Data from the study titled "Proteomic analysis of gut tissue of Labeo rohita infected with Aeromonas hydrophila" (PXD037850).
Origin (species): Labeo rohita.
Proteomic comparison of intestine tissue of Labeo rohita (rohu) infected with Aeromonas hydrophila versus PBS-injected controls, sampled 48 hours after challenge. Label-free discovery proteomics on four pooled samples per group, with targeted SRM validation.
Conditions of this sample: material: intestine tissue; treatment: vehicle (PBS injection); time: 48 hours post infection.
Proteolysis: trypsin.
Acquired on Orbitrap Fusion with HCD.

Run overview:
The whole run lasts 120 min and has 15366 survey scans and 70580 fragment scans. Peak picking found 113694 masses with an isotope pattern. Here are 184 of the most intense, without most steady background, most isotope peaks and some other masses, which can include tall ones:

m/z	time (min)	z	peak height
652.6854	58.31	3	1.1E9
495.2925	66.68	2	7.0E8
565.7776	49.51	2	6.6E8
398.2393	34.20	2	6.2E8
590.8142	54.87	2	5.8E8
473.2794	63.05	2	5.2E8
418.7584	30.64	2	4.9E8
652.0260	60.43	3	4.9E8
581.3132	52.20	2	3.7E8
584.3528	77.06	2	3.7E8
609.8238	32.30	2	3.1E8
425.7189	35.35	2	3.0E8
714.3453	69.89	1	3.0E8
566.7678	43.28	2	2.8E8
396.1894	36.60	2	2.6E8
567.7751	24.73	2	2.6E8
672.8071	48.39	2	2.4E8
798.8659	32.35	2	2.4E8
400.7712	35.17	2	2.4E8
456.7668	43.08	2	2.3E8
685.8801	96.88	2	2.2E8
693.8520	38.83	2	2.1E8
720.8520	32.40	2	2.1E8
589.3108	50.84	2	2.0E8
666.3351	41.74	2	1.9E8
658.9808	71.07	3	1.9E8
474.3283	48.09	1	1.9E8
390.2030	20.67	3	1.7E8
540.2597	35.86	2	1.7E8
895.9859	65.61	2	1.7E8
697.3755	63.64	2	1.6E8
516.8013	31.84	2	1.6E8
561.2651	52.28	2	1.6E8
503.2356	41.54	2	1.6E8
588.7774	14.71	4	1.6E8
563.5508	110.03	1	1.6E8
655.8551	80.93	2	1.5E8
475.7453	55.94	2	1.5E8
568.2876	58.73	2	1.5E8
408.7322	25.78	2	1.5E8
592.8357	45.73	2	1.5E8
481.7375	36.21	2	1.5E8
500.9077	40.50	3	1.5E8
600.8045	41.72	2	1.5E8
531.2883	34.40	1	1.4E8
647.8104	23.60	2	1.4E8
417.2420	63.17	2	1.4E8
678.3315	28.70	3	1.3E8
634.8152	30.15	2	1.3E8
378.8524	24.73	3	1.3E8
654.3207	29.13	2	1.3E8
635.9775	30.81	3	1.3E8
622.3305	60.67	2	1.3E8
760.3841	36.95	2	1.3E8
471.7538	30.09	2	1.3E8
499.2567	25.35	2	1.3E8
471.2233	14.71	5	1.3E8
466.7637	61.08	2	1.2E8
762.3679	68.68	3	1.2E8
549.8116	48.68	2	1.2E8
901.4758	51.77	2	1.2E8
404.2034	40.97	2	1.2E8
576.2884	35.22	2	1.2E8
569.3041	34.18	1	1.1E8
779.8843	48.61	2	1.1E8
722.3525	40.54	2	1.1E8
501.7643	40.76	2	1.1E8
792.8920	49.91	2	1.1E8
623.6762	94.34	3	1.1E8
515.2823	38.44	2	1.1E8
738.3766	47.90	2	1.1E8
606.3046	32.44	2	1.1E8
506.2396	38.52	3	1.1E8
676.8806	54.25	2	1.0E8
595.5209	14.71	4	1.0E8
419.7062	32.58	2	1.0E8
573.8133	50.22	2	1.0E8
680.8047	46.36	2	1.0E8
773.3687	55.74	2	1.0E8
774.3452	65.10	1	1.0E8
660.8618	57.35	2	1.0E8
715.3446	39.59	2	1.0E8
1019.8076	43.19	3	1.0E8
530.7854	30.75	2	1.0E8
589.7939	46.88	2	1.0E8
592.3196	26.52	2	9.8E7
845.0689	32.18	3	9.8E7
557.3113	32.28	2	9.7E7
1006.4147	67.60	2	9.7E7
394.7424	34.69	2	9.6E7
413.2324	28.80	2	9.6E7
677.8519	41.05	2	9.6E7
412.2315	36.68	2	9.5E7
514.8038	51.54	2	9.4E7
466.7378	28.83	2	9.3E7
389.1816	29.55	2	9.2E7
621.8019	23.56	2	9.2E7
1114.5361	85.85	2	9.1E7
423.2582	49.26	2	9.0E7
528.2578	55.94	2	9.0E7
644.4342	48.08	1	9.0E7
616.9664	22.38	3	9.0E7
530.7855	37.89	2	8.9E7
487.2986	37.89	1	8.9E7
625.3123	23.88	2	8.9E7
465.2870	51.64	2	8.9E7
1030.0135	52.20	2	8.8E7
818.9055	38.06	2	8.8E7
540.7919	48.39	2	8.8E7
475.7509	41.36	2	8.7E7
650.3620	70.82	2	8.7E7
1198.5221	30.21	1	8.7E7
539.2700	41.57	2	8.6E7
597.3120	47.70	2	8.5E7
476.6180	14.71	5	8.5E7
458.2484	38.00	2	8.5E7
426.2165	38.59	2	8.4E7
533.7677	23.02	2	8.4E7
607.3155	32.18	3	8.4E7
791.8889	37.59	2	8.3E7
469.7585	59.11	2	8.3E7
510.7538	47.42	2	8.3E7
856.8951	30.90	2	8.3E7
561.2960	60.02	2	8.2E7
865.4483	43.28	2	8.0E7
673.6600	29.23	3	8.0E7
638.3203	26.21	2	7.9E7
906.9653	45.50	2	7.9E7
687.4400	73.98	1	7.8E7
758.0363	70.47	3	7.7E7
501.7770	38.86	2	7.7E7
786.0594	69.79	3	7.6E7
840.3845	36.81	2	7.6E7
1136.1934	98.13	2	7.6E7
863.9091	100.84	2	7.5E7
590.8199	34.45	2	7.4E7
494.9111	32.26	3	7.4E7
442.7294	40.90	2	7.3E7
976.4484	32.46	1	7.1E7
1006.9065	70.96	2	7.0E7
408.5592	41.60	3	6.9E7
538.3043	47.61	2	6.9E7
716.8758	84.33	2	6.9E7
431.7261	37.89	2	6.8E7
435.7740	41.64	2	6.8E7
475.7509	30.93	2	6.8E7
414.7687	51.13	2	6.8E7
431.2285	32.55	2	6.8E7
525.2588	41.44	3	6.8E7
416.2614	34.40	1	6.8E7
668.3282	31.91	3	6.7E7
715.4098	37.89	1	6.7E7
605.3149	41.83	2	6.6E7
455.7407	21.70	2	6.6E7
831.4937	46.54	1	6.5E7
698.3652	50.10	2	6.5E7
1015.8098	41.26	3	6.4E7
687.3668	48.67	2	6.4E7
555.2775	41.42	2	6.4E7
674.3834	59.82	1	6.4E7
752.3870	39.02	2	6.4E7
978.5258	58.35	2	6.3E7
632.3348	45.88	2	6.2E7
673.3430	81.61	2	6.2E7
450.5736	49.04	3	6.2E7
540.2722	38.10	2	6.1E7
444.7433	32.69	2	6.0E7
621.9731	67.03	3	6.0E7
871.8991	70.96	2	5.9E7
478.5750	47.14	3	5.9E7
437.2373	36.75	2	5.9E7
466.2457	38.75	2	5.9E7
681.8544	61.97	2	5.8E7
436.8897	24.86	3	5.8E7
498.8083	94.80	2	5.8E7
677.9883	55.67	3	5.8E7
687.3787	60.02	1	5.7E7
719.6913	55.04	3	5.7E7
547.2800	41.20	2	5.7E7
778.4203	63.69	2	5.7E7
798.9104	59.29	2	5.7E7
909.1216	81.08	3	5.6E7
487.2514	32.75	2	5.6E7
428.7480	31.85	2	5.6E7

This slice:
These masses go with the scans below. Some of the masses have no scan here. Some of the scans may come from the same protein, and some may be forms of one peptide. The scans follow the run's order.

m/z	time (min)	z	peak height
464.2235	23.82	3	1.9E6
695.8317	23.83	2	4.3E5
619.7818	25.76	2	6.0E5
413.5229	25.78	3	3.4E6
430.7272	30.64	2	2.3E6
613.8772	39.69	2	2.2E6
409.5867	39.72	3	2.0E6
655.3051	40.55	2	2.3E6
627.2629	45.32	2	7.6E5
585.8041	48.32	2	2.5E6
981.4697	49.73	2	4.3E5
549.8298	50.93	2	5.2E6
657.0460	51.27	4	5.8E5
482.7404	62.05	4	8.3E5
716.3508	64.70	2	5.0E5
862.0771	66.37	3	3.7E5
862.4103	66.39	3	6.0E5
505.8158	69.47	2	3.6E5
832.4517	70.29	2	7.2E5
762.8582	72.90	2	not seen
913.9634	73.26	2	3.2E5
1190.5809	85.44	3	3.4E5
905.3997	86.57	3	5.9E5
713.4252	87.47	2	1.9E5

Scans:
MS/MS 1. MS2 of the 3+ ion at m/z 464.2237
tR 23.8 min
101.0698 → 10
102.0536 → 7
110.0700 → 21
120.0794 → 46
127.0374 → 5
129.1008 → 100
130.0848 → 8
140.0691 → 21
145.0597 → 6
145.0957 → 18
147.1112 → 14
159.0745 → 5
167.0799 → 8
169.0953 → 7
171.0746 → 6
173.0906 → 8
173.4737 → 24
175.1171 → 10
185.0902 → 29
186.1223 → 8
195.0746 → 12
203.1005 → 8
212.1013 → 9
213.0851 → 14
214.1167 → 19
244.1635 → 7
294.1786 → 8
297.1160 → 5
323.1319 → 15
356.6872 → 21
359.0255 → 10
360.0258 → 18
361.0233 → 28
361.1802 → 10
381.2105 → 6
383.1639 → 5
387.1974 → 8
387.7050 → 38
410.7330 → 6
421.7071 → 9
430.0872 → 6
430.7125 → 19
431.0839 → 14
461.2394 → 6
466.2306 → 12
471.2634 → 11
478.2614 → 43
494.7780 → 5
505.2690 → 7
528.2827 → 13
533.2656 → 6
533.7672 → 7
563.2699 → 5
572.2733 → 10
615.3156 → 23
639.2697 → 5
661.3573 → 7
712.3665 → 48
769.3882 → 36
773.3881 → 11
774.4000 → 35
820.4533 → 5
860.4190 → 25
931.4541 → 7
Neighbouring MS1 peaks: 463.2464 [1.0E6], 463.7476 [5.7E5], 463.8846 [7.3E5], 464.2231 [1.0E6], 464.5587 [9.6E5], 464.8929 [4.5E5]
Assignments:
mz,ion
147.11,y1 +K
294.18,y2 +F
381.21,y3 +S
478.26,y4 +P
615.32,y5 +H
773.39,y7 +GT
387.20,y7²⁺
860.42,y8 +S
430.71,y8²⁺
931.45,y9 +A
466.23,y9²⁺
129.10,y1-H2O
130.08,y1-NH3
461.24,y4-NH3
421.71,y8-H2O²⁺
572.27,y11-NH3²⁺
213.09,b2-H2O
102.05,a1
203.10,a2
383.16,internal SGTH
101.07,imm Q
110.07,imm H
120.08,imm F
Candidate sequences:
1. ETQTASGTHPSFK	confident

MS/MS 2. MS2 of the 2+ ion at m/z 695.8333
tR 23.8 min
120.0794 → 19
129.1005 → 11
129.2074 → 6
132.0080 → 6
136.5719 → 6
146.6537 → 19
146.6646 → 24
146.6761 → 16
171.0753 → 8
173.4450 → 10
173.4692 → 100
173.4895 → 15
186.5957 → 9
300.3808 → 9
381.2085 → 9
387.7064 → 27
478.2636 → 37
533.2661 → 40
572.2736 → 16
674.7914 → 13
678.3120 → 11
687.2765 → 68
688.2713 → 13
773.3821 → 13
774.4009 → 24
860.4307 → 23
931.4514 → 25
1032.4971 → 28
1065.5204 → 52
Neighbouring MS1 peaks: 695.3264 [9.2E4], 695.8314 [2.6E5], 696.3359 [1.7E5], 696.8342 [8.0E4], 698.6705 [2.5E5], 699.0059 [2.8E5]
Same neutral mass as scan 1, in a different charge state and at about the same time. Recurring here: scan 1's y3, y4, y7 and y9.
Assignments:
mz,ion
381.21,y3 +SFK
478.26,y4 +P
773.38,y7 +GTH
931.45,y9 +AS
1032.50,y10 +T
129.10,y1-H2O
572.27,y11-NH3²⁺
120.08,imm F
Candidate sequences:
1. ETQTASGTHPSFK	confident

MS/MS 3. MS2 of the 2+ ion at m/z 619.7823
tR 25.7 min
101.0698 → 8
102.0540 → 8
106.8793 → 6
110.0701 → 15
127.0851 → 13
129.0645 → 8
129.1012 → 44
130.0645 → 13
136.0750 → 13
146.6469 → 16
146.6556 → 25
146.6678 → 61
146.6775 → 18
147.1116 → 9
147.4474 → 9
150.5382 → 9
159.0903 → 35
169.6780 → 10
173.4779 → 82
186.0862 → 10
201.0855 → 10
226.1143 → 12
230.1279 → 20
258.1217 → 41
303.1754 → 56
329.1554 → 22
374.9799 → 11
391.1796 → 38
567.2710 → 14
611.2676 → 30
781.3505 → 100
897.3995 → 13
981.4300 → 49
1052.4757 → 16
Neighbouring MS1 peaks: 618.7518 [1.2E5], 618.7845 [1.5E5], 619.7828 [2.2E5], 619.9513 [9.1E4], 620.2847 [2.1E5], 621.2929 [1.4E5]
Assignments:
mz,ion
303.18,y2 +QR
781.35,y6
391.18,y6²⁺
981.43,y8 +AE
1052.48,y9 +A
258.12,b2 +WA
329.16,b3 +A
230.13,a2
611.27,precursor-NH3²⁺
201.09,internal AE
101.07,imm Q
102.05,imm E
110.07,imm H
159.09,imm W
Candidate sequences:
1. WAAEPEHDQR	confident

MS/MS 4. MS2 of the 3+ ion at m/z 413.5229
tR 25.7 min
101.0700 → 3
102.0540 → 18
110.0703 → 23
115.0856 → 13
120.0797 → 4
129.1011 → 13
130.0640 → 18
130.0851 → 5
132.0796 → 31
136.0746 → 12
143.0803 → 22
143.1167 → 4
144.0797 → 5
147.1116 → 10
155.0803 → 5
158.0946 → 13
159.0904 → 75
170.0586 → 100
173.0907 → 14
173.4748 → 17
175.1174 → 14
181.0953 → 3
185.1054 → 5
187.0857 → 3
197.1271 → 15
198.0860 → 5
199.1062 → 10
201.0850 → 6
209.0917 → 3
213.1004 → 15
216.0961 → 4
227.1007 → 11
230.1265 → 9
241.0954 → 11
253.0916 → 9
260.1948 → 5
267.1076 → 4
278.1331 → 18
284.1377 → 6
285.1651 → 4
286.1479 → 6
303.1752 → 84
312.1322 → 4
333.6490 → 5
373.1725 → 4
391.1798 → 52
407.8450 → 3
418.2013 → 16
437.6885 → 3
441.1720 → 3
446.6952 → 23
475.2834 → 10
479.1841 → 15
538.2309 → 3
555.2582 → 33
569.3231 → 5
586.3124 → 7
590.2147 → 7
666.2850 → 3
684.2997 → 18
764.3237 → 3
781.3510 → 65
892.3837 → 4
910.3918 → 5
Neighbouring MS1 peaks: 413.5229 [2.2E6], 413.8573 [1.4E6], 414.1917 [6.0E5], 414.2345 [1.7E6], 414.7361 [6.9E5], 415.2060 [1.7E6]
Same neutral mass as scan 3, at another charge and at about the same time. Shared peaks include that scan's y2, y6 and y6²⁺.
Assignments:
mz,ion
175.12,y1 +R
303.18,y2 +Q
418.20,y3 +D
278.13,y4²⁺ +H
781.35,y6 +PE
391.18,y6²⁺
910.39,y7 +E
684.30,b6
285.17,y2-H2O
286.15,y2-NH3
538.23,y4-NH3
333.65,y5-H2O²⁺
764.32,y6-NH3
892.38,y7-H2O
446.70,y7-H2O²⁺
666.29,b6-H2O
230.13,a2
407.85,precursor-NH3³⁺
115.09,internal AA-CO
143.08,internal AA
173.09,internal AE-CO
199.11,internal EP-CO
201.09,internal AE
209.09,internal EP-H2O
227.10,internal EP
253.09,internal HD
267.11,internal EH
479.18,internal PEHD
101.07,imm Q
102.05,imm E
110.07,imm H
159.09,imm W
Candidate sequences:
1. WAAEPEHDQR	confident

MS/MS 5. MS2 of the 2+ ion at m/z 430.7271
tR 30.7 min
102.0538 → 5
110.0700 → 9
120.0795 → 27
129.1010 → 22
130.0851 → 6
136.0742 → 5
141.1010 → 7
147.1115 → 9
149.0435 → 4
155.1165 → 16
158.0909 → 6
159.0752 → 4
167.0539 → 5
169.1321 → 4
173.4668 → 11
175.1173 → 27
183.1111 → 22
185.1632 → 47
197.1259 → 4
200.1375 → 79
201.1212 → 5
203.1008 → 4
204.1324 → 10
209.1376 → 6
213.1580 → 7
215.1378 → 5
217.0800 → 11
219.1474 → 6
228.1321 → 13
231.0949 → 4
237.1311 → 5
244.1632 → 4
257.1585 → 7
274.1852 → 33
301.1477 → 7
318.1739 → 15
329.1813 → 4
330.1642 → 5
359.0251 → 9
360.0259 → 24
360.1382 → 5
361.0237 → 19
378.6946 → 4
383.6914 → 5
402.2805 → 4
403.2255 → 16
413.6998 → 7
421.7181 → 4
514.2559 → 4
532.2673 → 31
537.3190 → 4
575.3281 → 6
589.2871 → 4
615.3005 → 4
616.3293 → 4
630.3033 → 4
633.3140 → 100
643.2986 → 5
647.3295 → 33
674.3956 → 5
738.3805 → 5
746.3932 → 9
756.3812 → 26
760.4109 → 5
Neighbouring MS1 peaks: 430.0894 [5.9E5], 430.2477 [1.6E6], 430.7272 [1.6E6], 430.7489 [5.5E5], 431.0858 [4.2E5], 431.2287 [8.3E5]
Assignments:
mz,ion
175.12,y1 +R
274.19,y2 +V
403.23,y3 +E
532.27,y4 +E
633.31,y5 +T
746.39,y6 +L
228.13,b2 +NL
329.18,b3 +T
158.09,y1-NH3
257.16,y2-NH3
514.26,y4-H2O
615.30,y5-H2O
200.14,a2
421.72,precursor-H2O²⁺
197.13,internal LT-H2O
203.10,internal TE-CO
215.14,internal LT
231.09,internal TE
360.14,internal TEE
102.05,imm E
Candidate sequences:
1. NLTEEVR	confident

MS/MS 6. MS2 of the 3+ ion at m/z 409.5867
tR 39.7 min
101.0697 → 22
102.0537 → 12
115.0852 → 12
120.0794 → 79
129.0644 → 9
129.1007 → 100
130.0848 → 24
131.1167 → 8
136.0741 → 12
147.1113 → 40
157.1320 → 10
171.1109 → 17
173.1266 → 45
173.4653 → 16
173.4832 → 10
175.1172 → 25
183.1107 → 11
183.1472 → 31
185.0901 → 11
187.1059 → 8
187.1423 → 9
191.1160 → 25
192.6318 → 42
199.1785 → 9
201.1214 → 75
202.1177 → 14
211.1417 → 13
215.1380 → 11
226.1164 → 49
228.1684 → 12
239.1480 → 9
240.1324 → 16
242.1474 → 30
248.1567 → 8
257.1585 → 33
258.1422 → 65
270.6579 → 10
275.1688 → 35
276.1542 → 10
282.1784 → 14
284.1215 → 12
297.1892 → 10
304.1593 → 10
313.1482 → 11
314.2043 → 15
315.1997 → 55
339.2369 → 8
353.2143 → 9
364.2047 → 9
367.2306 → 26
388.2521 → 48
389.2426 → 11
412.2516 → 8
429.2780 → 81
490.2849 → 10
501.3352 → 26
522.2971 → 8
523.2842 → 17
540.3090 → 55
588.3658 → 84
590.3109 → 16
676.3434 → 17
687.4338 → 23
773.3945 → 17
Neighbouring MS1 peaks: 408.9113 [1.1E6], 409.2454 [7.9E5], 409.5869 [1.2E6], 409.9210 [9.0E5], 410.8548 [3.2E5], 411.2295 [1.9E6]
Assignments:
mz,ion
147.11,y1 +K
275.17,y2 +Q
388.25,y3 +L
501.34,y4 +L
588.37,y5 +S
687.43,y6 +V
228.17,b2 +KV
315.20,b3 +S
412.25,b4 +P
540.31,b5 +Q
270.66,b5²⁺
129.10,y1-H2O
130.08,y1-NH3
257.16,y2-H2O
258.14,y2-NH3
211.14,b2-NH3
297.19,b3-H2O
522.30,b5-H2O
523.28,b5-NH3
313.15,internal SPQ
314.20,internal SLL
101.07,imm Q
Candidate sequences:
1. KVSPQVSLLQK	confident

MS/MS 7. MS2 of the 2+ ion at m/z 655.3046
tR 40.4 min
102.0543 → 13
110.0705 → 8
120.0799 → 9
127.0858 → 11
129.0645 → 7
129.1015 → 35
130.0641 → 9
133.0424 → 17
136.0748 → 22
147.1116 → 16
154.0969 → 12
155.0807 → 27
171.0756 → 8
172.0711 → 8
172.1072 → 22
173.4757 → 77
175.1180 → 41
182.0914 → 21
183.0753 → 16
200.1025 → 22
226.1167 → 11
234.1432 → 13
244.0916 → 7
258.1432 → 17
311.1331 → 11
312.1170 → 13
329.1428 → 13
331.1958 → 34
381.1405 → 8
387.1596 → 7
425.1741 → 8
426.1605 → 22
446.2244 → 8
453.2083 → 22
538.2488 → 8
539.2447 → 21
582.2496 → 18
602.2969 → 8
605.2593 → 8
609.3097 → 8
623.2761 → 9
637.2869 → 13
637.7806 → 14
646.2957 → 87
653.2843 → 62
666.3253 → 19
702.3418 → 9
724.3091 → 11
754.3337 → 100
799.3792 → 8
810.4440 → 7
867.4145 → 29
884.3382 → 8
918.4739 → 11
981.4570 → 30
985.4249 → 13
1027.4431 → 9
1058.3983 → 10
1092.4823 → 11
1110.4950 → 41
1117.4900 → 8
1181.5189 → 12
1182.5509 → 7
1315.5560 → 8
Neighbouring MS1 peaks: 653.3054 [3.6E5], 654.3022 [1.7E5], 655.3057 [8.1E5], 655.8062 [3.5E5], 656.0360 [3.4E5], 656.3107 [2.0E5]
Assignments:
mz,ion
175.12,y1 +R
453.21,y3 +YD
582.25,y4 +E
653.28,y5 +A
754.33,y6 +T
867.41,y7 +L
981.46,y8 +N
1110.50,y9 +E
1181.52,y10 +A
200.10,b2 +QA
329.14,b3 +E
1092.48,y9-H2O
182.09,b2-H2O
183.08,b2-NH3
311.13,b3-H2O
312.12,b3-NH3
425.17,b4-H2O
426.16,b4-NH3
539.24,b5-NH3
172.11,a2
646.30,precursor-H2O²⁺
244.09,internal EN
102.05,imm E
136.07,imm Y
Candidate sequences:
1. QAENLTAEYDR	confident

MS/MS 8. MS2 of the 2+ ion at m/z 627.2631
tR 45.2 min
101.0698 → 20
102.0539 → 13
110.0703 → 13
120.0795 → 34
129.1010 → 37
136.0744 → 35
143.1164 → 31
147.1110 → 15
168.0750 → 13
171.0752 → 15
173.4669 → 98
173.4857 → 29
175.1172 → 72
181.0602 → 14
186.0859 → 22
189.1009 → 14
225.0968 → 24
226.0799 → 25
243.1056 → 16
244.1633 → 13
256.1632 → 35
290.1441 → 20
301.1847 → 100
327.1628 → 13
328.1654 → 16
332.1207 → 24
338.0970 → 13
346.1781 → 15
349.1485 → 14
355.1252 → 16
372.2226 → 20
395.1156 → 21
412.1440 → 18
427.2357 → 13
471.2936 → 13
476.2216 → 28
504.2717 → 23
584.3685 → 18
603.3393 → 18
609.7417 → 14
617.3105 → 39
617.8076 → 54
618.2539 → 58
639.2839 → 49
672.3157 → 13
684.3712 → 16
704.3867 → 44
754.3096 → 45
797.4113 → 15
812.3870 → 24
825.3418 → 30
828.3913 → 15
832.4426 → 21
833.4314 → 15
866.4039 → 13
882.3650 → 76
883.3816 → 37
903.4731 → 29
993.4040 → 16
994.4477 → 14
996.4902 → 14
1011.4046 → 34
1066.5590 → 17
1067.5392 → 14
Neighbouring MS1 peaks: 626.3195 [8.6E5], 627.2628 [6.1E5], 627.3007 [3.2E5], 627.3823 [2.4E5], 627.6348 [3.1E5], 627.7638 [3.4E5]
Assignments:
mz,ion
175.12,y1 +R
290.14,y2 +D
476.22,y3 +W
639.28,y4 +Y
754.31,y5 +D
825.34,y6 +A
882.37,y7 +G
1011.40,y8 +E
243.11,b2 +QN
993.40,y8-H2O
225.10,b2-H2O
226.08,b2-NH3
355.13,b3-NH3
412.14,b4-NH3
101.07,a1
618.25,precursor-H2O²⁺
102.05,imm E
136.07,imm Y
Candidate sequences:
1. QNEGADYWDR	confident
Probably co-isolated: QGYAQTVSLER (2+, m/z 626.32): b2 186.09, b3 349.15, y4 504.27, y5 603.34, y6 704.39, y7 832.44

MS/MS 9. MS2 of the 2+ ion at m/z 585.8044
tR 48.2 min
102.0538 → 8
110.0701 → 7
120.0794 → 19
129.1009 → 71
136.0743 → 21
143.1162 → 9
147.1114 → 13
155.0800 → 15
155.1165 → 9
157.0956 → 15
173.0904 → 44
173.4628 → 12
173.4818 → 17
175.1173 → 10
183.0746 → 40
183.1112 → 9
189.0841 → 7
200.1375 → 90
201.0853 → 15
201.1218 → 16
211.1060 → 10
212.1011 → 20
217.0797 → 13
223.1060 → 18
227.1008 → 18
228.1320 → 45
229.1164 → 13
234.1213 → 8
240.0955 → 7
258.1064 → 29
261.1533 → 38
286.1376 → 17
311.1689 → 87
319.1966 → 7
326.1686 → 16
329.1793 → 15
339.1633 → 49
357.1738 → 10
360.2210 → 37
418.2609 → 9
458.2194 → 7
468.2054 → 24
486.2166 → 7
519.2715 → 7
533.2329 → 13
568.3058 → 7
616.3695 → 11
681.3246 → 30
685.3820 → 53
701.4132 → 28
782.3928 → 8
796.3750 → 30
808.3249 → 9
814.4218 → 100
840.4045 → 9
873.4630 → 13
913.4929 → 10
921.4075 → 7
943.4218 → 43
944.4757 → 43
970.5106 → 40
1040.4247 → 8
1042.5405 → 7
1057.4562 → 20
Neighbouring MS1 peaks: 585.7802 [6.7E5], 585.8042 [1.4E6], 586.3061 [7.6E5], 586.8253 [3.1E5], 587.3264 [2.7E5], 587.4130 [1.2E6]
Assignments:
mz,ion
147.11,y1 +K
261.15,y3 +GG
360.22,y4 +V
685.38,y7 +VPE
814.42,y8 +E
913.49,y9 +V
970.51,y10 +G
201.09,b2 +EA
258.11,b3 +G
357.17,b4 +V
486.22,b5 +E
129.10,y1-H2O
568.31,y6-H2O
183.07,b2-H2O
240.10,b3-H2O
339.16,b4-H2O
468.21,b5-H2O
102.05,a1
173.09,a2
329.18,a4
458.22,a5
228.13,internal AGV
286.14,internal GVE
326.17,internal EVP
Candidate sequences:
1. EAGVEVPEVGGK	confident

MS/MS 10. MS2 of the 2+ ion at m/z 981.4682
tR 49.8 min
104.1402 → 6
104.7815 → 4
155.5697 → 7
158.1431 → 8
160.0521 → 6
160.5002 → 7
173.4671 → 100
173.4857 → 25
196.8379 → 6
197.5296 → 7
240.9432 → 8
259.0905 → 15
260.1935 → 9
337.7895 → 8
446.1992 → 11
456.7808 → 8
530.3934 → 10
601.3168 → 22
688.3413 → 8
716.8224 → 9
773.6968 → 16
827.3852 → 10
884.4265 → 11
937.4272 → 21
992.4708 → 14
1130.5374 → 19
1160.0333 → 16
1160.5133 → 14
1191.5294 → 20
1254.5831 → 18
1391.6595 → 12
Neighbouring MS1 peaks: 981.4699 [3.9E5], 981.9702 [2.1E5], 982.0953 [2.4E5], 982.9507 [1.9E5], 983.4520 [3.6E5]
Assignments:
mz,ion
260.19,y2 +IK
601.32,y5 +PED
688.34,y6 +S
1191.53,y11
1391.66,y13 +TV
259.09,b2 +EE
Candidate sequences:
1. EEIAQTVSNNSTSPEDIK	fairly confident

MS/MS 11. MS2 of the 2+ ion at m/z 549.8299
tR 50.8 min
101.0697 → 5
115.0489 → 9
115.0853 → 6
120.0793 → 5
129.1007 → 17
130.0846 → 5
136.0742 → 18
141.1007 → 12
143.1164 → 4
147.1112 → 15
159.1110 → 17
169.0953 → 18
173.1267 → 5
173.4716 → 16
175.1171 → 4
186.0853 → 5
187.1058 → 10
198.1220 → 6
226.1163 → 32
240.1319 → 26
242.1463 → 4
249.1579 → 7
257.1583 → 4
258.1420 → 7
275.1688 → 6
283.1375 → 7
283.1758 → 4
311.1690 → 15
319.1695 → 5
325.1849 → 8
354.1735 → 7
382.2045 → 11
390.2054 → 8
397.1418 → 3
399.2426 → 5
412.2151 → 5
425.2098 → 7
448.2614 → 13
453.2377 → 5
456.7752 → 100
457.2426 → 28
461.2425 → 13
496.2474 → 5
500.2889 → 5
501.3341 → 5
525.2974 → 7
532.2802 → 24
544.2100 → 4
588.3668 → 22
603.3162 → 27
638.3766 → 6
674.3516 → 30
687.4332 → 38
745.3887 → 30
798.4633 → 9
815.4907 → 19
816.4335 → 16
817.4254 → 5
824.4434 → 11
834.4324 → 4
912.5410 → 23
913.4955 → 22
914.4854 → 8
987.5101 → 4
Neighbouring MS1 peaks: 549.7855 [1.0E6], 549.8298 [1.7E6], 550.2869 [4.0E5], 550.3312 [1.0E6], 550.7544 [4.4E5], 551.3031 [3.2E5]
Relative to scan 6, the neutral mass is about 128.09 Da lighter. Shared peaks include that scan's y1, y2, y4, y5 and y6. Moved by the same mass: that scan's b3 to 187.11 (b2 here), b5 to 412.22 (b4 here).
Assignments:
mz,ion
147.11,y1 +K
275.17,y2 +Q
501.33,y4 +LL
588.37,y5 +S
687.43,y6 +V
815.49,y7 +Q
912.54,y8 +P
456.78,y8²⁺
500.29,y9²⁺ +S
187.11,b2 +VS
412.22,b4 +PQ
129.10,y1-H2O
130.08,y1-NH3
257.16,y2-H2O
258.14,y2-NH3
798.46,y7-NH3
399.24,y7-H2O²⁺
448.26,y8-NH3²⁺
169.10,b2-H2O
159.11,a2
325.18,internal PQV
525.30,internal PQVSL
638.38,internal PQVSLL
101.07,imm Q
Candidate sequences:
1. VSPQVSLLQK	confident

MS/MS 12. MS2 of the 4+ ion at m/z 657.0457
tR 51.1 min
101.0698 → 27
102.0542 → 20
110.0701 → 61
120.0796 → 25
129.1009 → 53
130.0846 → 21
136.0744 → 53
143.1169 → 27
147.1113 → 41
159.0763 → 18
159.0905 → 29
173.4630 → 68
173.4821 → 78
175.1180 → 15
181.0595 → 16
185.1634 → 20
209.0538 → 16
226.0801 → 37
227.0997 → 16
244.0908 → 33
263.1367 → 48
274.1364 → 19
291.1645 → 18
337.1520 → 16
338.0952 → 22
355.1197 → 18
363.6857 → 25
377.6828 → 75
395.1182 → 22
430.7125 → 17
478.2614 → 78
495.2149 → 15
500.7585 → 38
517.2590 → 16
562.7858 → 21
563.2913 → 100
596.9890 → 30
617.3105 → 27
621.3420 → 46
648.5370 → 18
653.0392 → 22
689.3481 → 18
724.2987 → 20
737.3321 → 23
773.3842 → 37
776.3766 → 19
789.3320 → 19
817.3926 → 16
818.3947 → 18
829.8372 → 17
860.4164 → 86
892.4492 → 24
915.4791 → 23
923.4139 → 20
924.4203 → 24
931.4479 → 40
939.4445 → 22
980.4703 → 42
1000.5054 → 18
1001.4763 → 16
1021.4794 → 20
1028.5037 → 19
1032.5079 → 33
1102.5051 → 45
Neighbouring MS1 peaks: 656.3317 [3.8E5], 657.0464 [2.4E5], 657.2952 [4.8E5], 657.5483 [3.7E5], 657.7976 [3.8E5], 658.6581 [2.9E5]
Compared with scan 2, the neutral mass is about 1234.50 Da heavier. The peaks in common include scan 2's y4, y7, y9 and y10.
Assignments:
mz,ion
147.11,y1 +K
478.26,y4 +PSF
773.38,y7 +GTH
860.42,y8 +S
430.71,y8²⁺
931.45,y9 +A
1032.51,y10 +T
924.42,y16²⁺
129.10,y1-H2O
130.08,y1-NH3
226.08,b2-NH3
355.12,b3-NH3
101.07,a1
244.09,internal GAD
102.05,imm E
110.07,imm H
120.08,imm F
136.07,imm Y
159.09,imm W
Candidate sequences:
1. QNEGADYWDRETQTASGTHPSFK	fairly confident

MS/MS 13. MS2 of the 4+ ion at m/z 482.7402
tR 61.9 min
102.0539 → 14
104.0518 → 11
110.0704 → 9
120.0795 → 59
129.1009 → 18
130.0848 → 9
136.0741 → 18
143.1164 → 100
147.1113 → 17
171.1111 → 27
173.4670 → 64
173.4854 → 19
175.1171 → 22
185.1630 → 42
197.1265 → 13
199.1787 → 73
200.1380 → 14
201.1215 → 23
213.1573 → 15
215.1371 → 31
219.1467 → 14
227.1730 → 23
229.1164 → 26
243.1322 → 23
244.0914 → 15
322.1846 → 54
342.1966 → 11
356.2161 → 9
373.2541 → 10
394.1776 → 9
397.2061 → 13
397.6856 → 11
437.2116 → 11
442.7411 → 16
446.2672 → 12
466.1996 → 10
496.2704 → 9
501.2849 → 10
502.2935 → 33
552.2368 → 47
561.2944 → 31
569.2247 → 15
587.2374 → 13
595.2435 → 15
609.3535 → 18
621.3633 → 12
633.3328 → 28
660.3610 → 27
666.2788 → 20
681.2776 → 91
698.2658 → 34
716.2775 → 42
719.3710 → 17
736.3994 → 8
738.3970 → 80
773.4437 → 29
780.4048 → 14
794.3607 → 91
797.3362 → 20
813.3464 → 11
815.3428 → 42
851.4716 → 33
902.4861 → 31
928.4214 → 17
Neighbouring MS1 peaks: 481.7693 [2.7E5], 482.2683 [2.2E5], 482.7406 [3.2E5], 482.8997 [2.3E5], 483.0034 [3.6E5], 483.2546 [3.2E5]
Assignments: -
Candidate sequences: no peptide assigned

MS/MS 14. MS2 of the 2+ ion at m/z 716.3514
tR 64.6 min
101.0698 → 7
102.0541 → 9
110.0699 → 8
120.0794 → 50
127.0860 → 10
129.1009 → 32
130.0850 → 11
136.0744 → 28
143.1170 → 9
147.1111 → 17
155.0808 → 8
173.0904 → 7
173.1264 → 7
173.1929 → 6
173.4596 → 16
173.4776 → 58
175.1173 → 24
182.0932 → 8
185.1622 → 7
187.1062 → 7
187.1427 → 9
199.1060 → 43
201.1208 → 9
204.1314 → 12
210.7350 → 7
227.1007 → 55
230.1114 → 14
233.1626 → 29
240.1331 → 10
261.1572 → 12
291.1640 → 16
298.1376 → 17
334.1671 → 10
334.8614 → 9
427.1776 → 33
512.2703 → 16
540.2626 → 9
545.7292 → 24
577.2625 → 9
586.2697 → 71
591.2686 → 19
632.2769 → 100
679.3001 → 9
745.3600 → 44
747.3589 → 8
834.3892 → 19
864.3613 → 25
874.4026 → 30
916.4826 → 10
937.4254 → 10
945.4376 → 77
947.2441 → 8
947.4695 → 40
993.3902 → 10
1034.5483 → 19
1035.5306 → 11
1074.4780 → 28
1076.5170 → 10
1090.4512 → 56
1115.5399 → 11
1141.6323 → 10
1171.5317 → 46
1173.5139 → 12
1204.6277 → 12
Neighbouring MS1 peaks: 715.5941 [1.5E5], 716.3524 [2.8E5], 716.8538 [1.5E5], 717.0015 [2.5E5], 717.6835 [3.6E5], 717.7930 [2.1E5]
Assignments:
mz,ion
175.12,y1 +R
632.28,y5
745.36,y6 +L
874.40,y7 +E
945.44,y8 +A
1074.48,y9 +E
1171.53,y10 +P
586.27,y10²⁺
261.16,b2 +FL
577.26,y10-H2O²⁺
233.16,a2
298.14,internal PEA
427.18,internal PEAE
540.26,internal PEAEL
102.05,imm E
120.08,imm F
Candidate sequences:
1. FLPEAELPEC[Carbamidomethyl]AR	confident

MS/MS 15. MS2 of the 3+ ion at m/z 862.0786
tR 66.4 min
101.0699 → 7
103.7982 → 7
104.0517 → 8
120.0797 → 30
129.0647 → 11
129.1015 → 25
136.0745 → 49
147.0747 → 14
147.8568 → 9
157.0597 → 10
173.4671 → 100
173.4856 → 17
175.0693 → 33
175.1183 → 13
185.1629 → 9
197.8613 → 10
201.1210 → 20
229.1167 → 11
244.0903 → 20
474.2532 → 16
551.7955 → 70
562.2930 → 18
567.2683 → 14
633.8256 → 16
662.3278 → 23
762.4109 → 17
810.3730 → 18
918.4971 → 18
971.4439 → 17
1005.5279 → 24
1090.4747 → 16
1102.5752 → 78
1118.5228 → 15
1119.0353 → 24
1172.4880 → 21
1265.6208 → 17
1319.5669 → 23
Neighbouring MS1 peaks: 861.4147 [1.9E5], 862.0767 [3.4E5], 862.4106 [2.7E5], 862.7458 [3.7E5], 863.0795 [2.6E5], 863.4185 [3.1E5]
Assignments:
mz,ion
562.29,y4
762.41,y6 +TV
918.50,y8 +GV
1005.53,y9 +S
1102.58,y10 +P
551.80,y10²⁺
1265.62,y11 +Y
1118.52,y20²⁺
175.07,b2 +SS
1172.49,b12
1319.57,b13 +F
129.10,y1-H2O
157.06,b2-H2O
244.09,b3-H2O
147.07,a2
201.12,internal VT
101.07,imm Q
120.08,imm F
136.07,imm Y
Candidate sequences:
1. SSSSPVTC[Carbamidomethyl]HATGFYPSGVTVTWQK	fairly confident

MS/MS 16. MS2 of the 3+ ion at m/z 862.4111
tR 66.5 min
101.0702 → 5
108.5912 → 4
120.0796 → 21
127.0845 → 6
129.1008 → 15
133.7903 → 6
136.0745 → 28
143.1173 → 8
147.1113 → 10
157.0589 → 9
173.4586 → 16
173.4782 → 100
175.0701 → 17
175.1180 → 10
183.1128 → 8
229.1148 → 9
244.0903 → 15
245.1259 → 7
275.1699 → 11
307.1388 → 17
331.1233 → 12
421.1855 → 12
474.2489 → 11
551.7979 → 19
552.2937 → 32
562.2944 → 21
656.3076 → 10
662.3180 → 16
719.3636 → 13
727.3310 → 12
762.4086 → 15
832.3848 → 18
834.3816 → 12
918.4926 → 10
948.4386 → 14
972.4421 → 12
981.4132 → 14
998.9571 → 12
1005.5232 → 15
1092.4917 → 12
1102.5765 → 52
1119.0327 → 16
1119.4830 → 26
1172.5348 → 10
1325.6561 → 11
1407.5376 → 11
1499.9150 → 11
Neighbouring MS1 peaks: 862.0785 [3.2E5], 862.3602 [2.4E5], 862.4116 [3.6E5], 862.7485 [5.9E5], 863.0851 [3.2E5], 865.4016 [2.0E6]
Assignments:
mz,ion
147.11,y1 +K
275.17,y2 +Q
562.29,y4 +TW
762.41,y6 +TV
918.49,y8 +GV
1005.52,y9 +S
1102.58,y10 +P
551.80,y10²⁺
175.07,b2 +SS
129.10,y1-H2O
157.06,b2-H2O
244.09,b3-H2O
331.12,b4-H2O
101.07,imm Q
120.08,imm F
136.07,imm Y
Candidate sequences:
1. SSSSPVTC[Carbamidomethyl]HATGFYPSGVTVTWQK as its M+1 isotope	fairly confident

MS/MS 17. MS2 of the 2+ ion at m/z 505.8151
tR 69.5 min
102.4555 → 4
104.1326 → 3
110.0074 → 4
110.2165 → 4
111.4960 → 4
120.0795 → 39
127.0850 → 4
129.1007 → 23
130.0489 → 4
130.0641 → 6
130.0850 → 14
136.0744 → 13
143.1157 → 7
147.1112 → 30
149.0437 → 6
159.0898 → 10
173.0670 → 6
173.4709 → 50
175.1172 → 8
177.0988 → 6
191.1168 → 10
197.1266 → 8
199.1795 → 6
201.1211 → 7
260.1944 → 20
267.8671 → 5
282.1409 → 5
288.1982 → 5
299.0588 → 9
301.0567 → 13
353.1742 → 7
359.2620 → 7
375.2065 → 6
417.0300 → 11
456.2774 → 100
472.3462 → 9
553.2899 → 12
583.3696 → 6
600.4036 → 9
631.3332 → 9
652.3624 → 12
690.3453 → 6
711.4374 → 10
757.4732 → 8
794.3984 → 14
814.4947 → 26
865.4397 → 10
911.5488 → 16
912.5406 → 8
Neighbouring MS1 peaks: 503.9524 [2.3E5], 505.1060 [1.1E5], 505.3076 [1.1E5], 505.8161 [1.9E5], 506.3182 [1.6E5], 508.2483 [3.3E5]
Assignments:
mz,ion
147.11,y1 +K
260.19,y2 +L
359.26,y3 +V
472.35,y4 +L
757.47,y7 +DLG
814.49,y8 +G
911.55,y9 +P
456.28,y9²⁺
197.13,b2 +VP
652.36,b7
129.10,y1-H2O
130.09,y1-NH3
553.29,internal PGDLGL
Candidate sequences:
1. VPGDLGLVLK	confident

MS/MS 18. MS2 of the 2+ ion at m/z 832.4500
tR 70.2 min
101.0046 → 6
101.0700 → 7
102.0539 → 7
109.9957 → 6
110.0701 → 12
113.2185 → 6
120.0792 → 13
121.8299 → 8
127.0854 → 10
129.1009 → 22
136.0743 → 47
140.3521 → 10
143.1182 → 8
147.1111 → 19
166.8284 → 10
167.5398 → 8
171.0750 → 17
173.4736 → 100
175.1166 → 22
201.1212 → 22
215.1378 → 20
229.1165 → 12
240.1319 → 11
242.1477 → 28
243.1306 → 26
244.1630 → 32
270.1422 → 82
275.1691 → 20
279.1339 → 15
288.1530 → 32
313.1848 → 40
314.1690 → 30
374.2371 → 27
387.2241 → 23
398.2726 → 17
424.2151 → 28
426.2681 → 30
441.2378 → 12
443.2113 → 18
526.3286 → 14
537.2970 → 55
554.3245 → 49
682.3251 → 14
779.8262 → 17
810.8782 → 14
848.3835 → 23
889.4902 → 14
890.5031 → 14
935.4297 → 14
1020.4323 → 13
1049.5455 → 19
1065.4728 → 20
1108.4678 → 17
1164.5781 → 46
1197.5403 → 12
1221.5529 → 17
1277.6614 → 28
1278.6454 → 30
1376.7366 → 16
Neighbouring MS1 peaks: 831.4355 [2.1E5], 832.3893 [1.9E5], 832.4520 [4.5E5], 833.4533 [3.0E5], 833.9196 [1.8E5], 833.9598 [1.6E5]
Assignments:
mz,ion
147.11,y1 +K
275.17,y2 +Q
374.24,y3 +V
537.30,y4 +Y
1049.55,y9
1164.58,y10 +D
1277.66,y11 +L
1376.74,y12 +V
288.15,b3 +STV
387.22,b4 +V
129.10,y1-H2O
171.08,b2-H2O
270.14,b3-H2O
101.07,imm Q
136.07,imm Y
Candidate sequences:
1. STVVLDGDQLVYVQK	confident

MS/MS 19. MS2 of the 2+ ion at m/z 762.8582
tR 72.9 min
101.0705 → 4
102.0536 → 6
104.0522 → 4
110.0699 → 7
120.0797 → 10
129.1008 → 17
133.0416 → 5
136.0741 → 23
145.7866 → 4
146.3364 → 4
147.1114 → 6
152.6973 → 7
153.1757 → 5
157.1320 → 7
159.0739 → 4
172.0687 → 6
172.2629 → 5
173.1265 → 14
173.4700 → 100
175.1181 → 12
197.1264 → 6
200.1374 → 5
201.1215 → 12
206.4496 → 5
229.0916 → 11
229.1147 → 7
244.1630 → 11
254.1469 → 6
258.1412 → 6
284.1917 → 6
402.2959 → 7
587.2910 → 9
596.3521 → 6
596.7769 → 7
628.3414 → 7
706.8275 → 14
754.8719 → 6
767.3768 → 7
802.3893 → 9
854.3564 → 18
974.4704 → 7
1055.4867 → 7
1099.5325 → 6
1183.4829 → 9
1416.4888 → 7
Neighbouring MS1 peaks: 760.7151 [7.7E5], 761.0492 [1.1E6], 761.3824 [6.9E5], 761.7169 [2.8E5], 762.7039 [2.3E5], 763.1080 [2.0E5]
Assignments: -
Candidate sequences: not identified

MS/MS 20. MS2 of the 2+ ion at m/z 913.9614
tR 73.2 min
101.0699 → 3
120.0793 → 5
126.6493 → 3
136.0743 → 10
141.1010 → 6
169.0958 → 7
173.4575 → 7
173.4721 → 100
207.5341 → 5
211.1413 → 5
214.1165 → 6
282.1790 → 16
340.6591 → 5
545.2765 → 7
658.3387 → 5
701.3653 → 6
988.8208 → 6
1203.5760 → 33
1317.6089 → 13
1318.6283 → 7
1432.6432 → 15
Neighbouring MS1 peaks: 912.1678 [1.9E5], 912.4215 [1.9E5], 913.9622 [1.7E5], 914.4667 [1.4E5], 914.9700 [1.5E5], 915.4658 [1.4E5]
Assignments:
mz,ion
545.28,y4
701.37,y6 +GV
1203.58,y10
1317.61,y11 +N
1432.64,y12 +D
169.10,b2 +AP
282.18,b3 +L
141.10,a2
211.14,internal PL
101.07,imm Q
136.07,imm Y
Candidate sequences:
1. APLIDNPNYQGVWSPR	fairly confident

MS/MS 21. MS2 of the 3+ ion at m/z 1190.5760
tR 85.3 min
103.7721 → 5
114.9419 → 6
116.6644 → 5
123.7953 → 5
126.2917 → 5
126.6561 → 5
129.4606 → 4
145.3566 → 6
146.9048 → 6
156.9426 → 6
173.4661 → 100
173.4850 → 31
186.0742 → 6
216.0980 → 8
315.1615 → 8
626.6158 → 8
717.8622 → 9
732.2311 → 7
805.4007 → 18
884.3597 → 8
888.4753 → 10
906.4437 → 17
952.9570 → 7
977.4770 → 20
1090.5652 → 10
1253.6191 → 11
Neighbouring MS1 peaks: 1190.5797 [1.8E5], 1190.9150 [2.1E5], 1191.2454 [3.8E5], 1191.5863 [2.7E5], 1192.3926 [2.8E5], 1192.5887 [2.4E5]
Assignments:
mz,ion
805.40,y8
906.44,y9 +T
977.48,y10 +A
1090.57,y11 +L
1253.62,y12 +Y
216.10,b2 +TN
315.16,b3 +V
717.86,b15²⁺
Candidate sequences:
1. TNVANFPGHAGPVTAIAFSEN[Deamidated]GYYLATGAQDSSLK	tentative
2. TNVAN[Deamidated]FPGHAGPVTAIAFSENGYYLATGAQDSSLK	doubtful

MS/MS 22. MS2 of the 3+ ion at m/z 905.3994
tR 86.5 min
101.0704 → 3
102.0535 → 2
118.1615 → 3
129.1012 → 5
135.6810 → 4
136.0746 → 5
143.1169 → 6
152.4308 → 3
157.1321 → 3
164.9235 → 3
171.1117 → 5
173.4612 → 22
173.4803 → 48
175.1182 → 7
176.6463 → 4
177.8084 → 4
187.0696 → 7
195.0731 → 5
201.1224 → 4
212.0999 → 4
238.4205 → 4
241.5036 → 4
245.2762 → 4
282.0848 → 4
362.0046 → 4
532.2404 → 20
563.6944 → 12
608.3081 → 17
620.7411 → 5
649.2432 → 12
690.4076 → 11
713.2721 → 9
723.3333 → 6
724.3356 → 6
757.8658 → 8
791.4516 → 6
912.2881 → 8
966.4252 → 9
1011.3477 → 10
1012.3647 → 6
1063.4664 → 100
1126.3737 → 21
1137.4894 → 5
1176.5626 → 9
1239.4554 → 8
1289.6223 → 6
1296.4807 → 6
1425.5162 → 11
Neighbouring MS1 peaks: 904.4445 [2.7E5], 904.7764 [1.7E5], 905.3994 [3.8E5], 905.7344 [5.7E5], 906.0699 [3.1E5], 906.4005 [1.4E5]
Assignments:
mz,ion
175.12,y1 +R
608.31,y5
723.33,y6 +D
966.43,y8 +NE
1063.47,y9 +P
532.24,y9²⁺
1176.56,y10 +L
1289.62,y11 +L
912.29,b8
1011.35,b9 +V
1126.37,b10 +D
563.69,b10²⁺
1239.46,b11 +L
1296.48,b12 +G
1425.52,b13 +E
713.27,b13²⁺
143.12,internal LG-CO
171.11,internal LG
187.07,internal GE
212.10,internal PN
101.07,imm Q
102.05,imm E
Candidate sequences:
1. N[Deamidated]GQDHDEDVDLGELLPNEDGTFQR	fairly confident

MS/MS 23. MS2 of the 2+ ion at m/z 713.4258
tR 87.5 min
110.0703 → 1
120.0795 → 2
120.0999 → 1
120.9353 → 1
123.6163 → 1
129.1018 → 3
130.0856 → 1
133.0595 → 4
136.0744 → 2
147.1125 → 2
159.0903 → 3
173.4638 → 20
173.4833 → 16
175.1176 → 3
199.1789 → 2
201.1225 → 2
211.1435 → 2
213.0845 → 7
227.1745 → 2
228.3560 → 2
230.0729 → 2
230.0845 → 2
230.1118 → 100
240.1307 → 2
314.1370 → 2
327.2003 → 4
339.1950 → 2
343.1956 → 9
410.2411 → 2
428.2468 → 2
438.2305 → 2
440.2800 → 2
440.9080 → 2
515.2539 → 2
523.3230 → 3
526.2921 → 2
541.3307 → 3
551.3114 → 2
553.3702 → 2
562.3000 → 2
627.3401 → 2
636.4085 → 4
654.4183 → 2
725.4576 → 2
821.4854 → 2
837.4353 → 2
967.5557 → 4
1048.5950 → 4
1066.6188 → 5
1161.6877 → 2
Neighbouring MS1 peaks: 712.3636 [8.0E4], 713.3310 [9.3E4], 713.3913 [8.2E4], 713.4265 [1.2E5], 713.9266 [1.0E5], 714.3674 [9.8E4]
Assignments:
mz,ion
175.12,y1 +R
230.11,b2 +[Carbamyl]-SV
343.20,b3 +L
541.33,b5 +VV
654.42,b6 +L
725.46,b7 +A
967.56,y9-NH3
1066.62,y10-NH3
523.32,b5-H2O
636.41,b6-H2O
Candidate sequences:
1. [Carbamyl]-SVLVVLALVAQDR	fairly confident

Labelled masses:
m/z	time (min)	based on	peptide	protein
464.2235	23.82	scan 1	ETQTASGTHPSFK	MHC class I (A0A498M1E1)
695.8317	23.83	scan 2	ETQTASGTHPSFK	MHC class I (A0A498M1E1)
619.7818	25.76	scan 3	WAAEPEHDQR	Cytochrome c1, heme protein, mitochondrial (A0A498LN53)
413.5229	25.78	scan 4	WAAEPEHDQR	Cytochrome c1, heme protein, mitochondrial (A0A498LN53)
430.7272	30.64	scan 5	NLTEEVR	Endoplasmic reticulum transmembrane protein (A0ABQ8MG87)
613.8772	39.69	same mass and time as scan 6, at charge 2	KVSPQVSLLQK	MHC class I (A0A498M1E1)
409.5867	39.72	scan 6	KVSPQVSLLQK	MHC class I (A0A498M1E1)
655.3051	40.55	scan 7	QAENLTAEYDR	Endoplasmic reticulum transmembrane protein (A0ABQ8MG87)
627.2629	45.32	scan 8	QNEGADYWDR	MHC class I (A0A498M1E1)
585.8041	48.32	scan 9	EAGVEVPEVGGK	Endoplasmic reticulum transmembrane protein (A0ABQ8MG87)
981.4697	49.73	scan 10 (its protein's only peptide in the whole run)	EEIAQTVSNNSTSPEDIK	DDB1- and CUL4-associated factor 17 (A0ABQ8MCK6) (rests on one peptide)
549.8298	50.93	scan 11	VSPQVSLLQK	MHC class I (A0A498M1E1)
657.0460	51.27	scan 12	QNEGADYWDRETQTASGTHPSFK	MHC class I (A0A498M1E1)
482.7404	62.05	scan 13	unlabelled	-
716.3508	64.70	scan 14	FLPEAELPEC[Carbamidomethyl]AR	DDI1-like protein (A0A498L5Z7)
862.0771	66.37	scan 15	SSSSPVTC[Carbamidomethyl]HATGFYPSGVTVTWQK	a variant or close relative of MHC class I (A0A498M1E1)
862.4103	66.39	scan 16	SSSSPVTC[Carbamidomethyl]HATGFYPSGVTVTWQK as its M+1 isotope	a variant or close relative of MHC class I (A0A498M1E1)
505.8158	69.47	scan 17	VPGDLGLVLK	Calmegin (A0ABQ8LCH3)
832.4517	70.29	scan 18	STVVLDGDQLVYVQK	Acid sphingomyelinase-like phosphodiesterase 3a (A0ABQ8LNG0)
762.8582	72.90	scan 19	unlabelled	-
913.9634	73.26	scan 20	APLIDNPNYQGVWSPR	Calmegin (A0ABQ8LCH3)
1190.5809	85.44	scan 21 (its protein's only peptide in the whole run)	TNVANFPGHAGPVTAIAFSEN[Deamidated]GYYLATGAQDSSLK (uncertain)	Multifunctional fusion protein (A0A498N4E6), if the peptide is right (rests on one peptide)
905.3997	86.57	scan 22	N[Deamidated]GQDHDEDVDLGELLPNEDGTFQR	MHC class I (A0A498M1E1)
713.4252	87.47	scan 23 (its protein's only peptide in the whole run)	[Carbamyl]-SVLVVLALVAQDR	Carboxypeptidase O (A0A498NF92) (rests on one peptide)

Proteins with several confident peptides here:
- Scans 1, 2, 6, 8, 11, 12, 15, 16 and 22: 7 peptides of MHC class I (ROHU_008996, A0A498M1E1) or of its close relatives.
- Scans 5, 7 and 9: 3 peptides of Endoplasmic reticulum transmembrane protein (H4Q32_007619, A0ABQ8MG87). These scans cover residues 68-79, 90-96 and 122-132 of its 153 residues.
- Scans 17 and 20: 2 peptides of Calmegin (H4Q32_027335, A0ABQ8LCH3). These scans cover residues 86-95 and 357-372 of its 596 residues.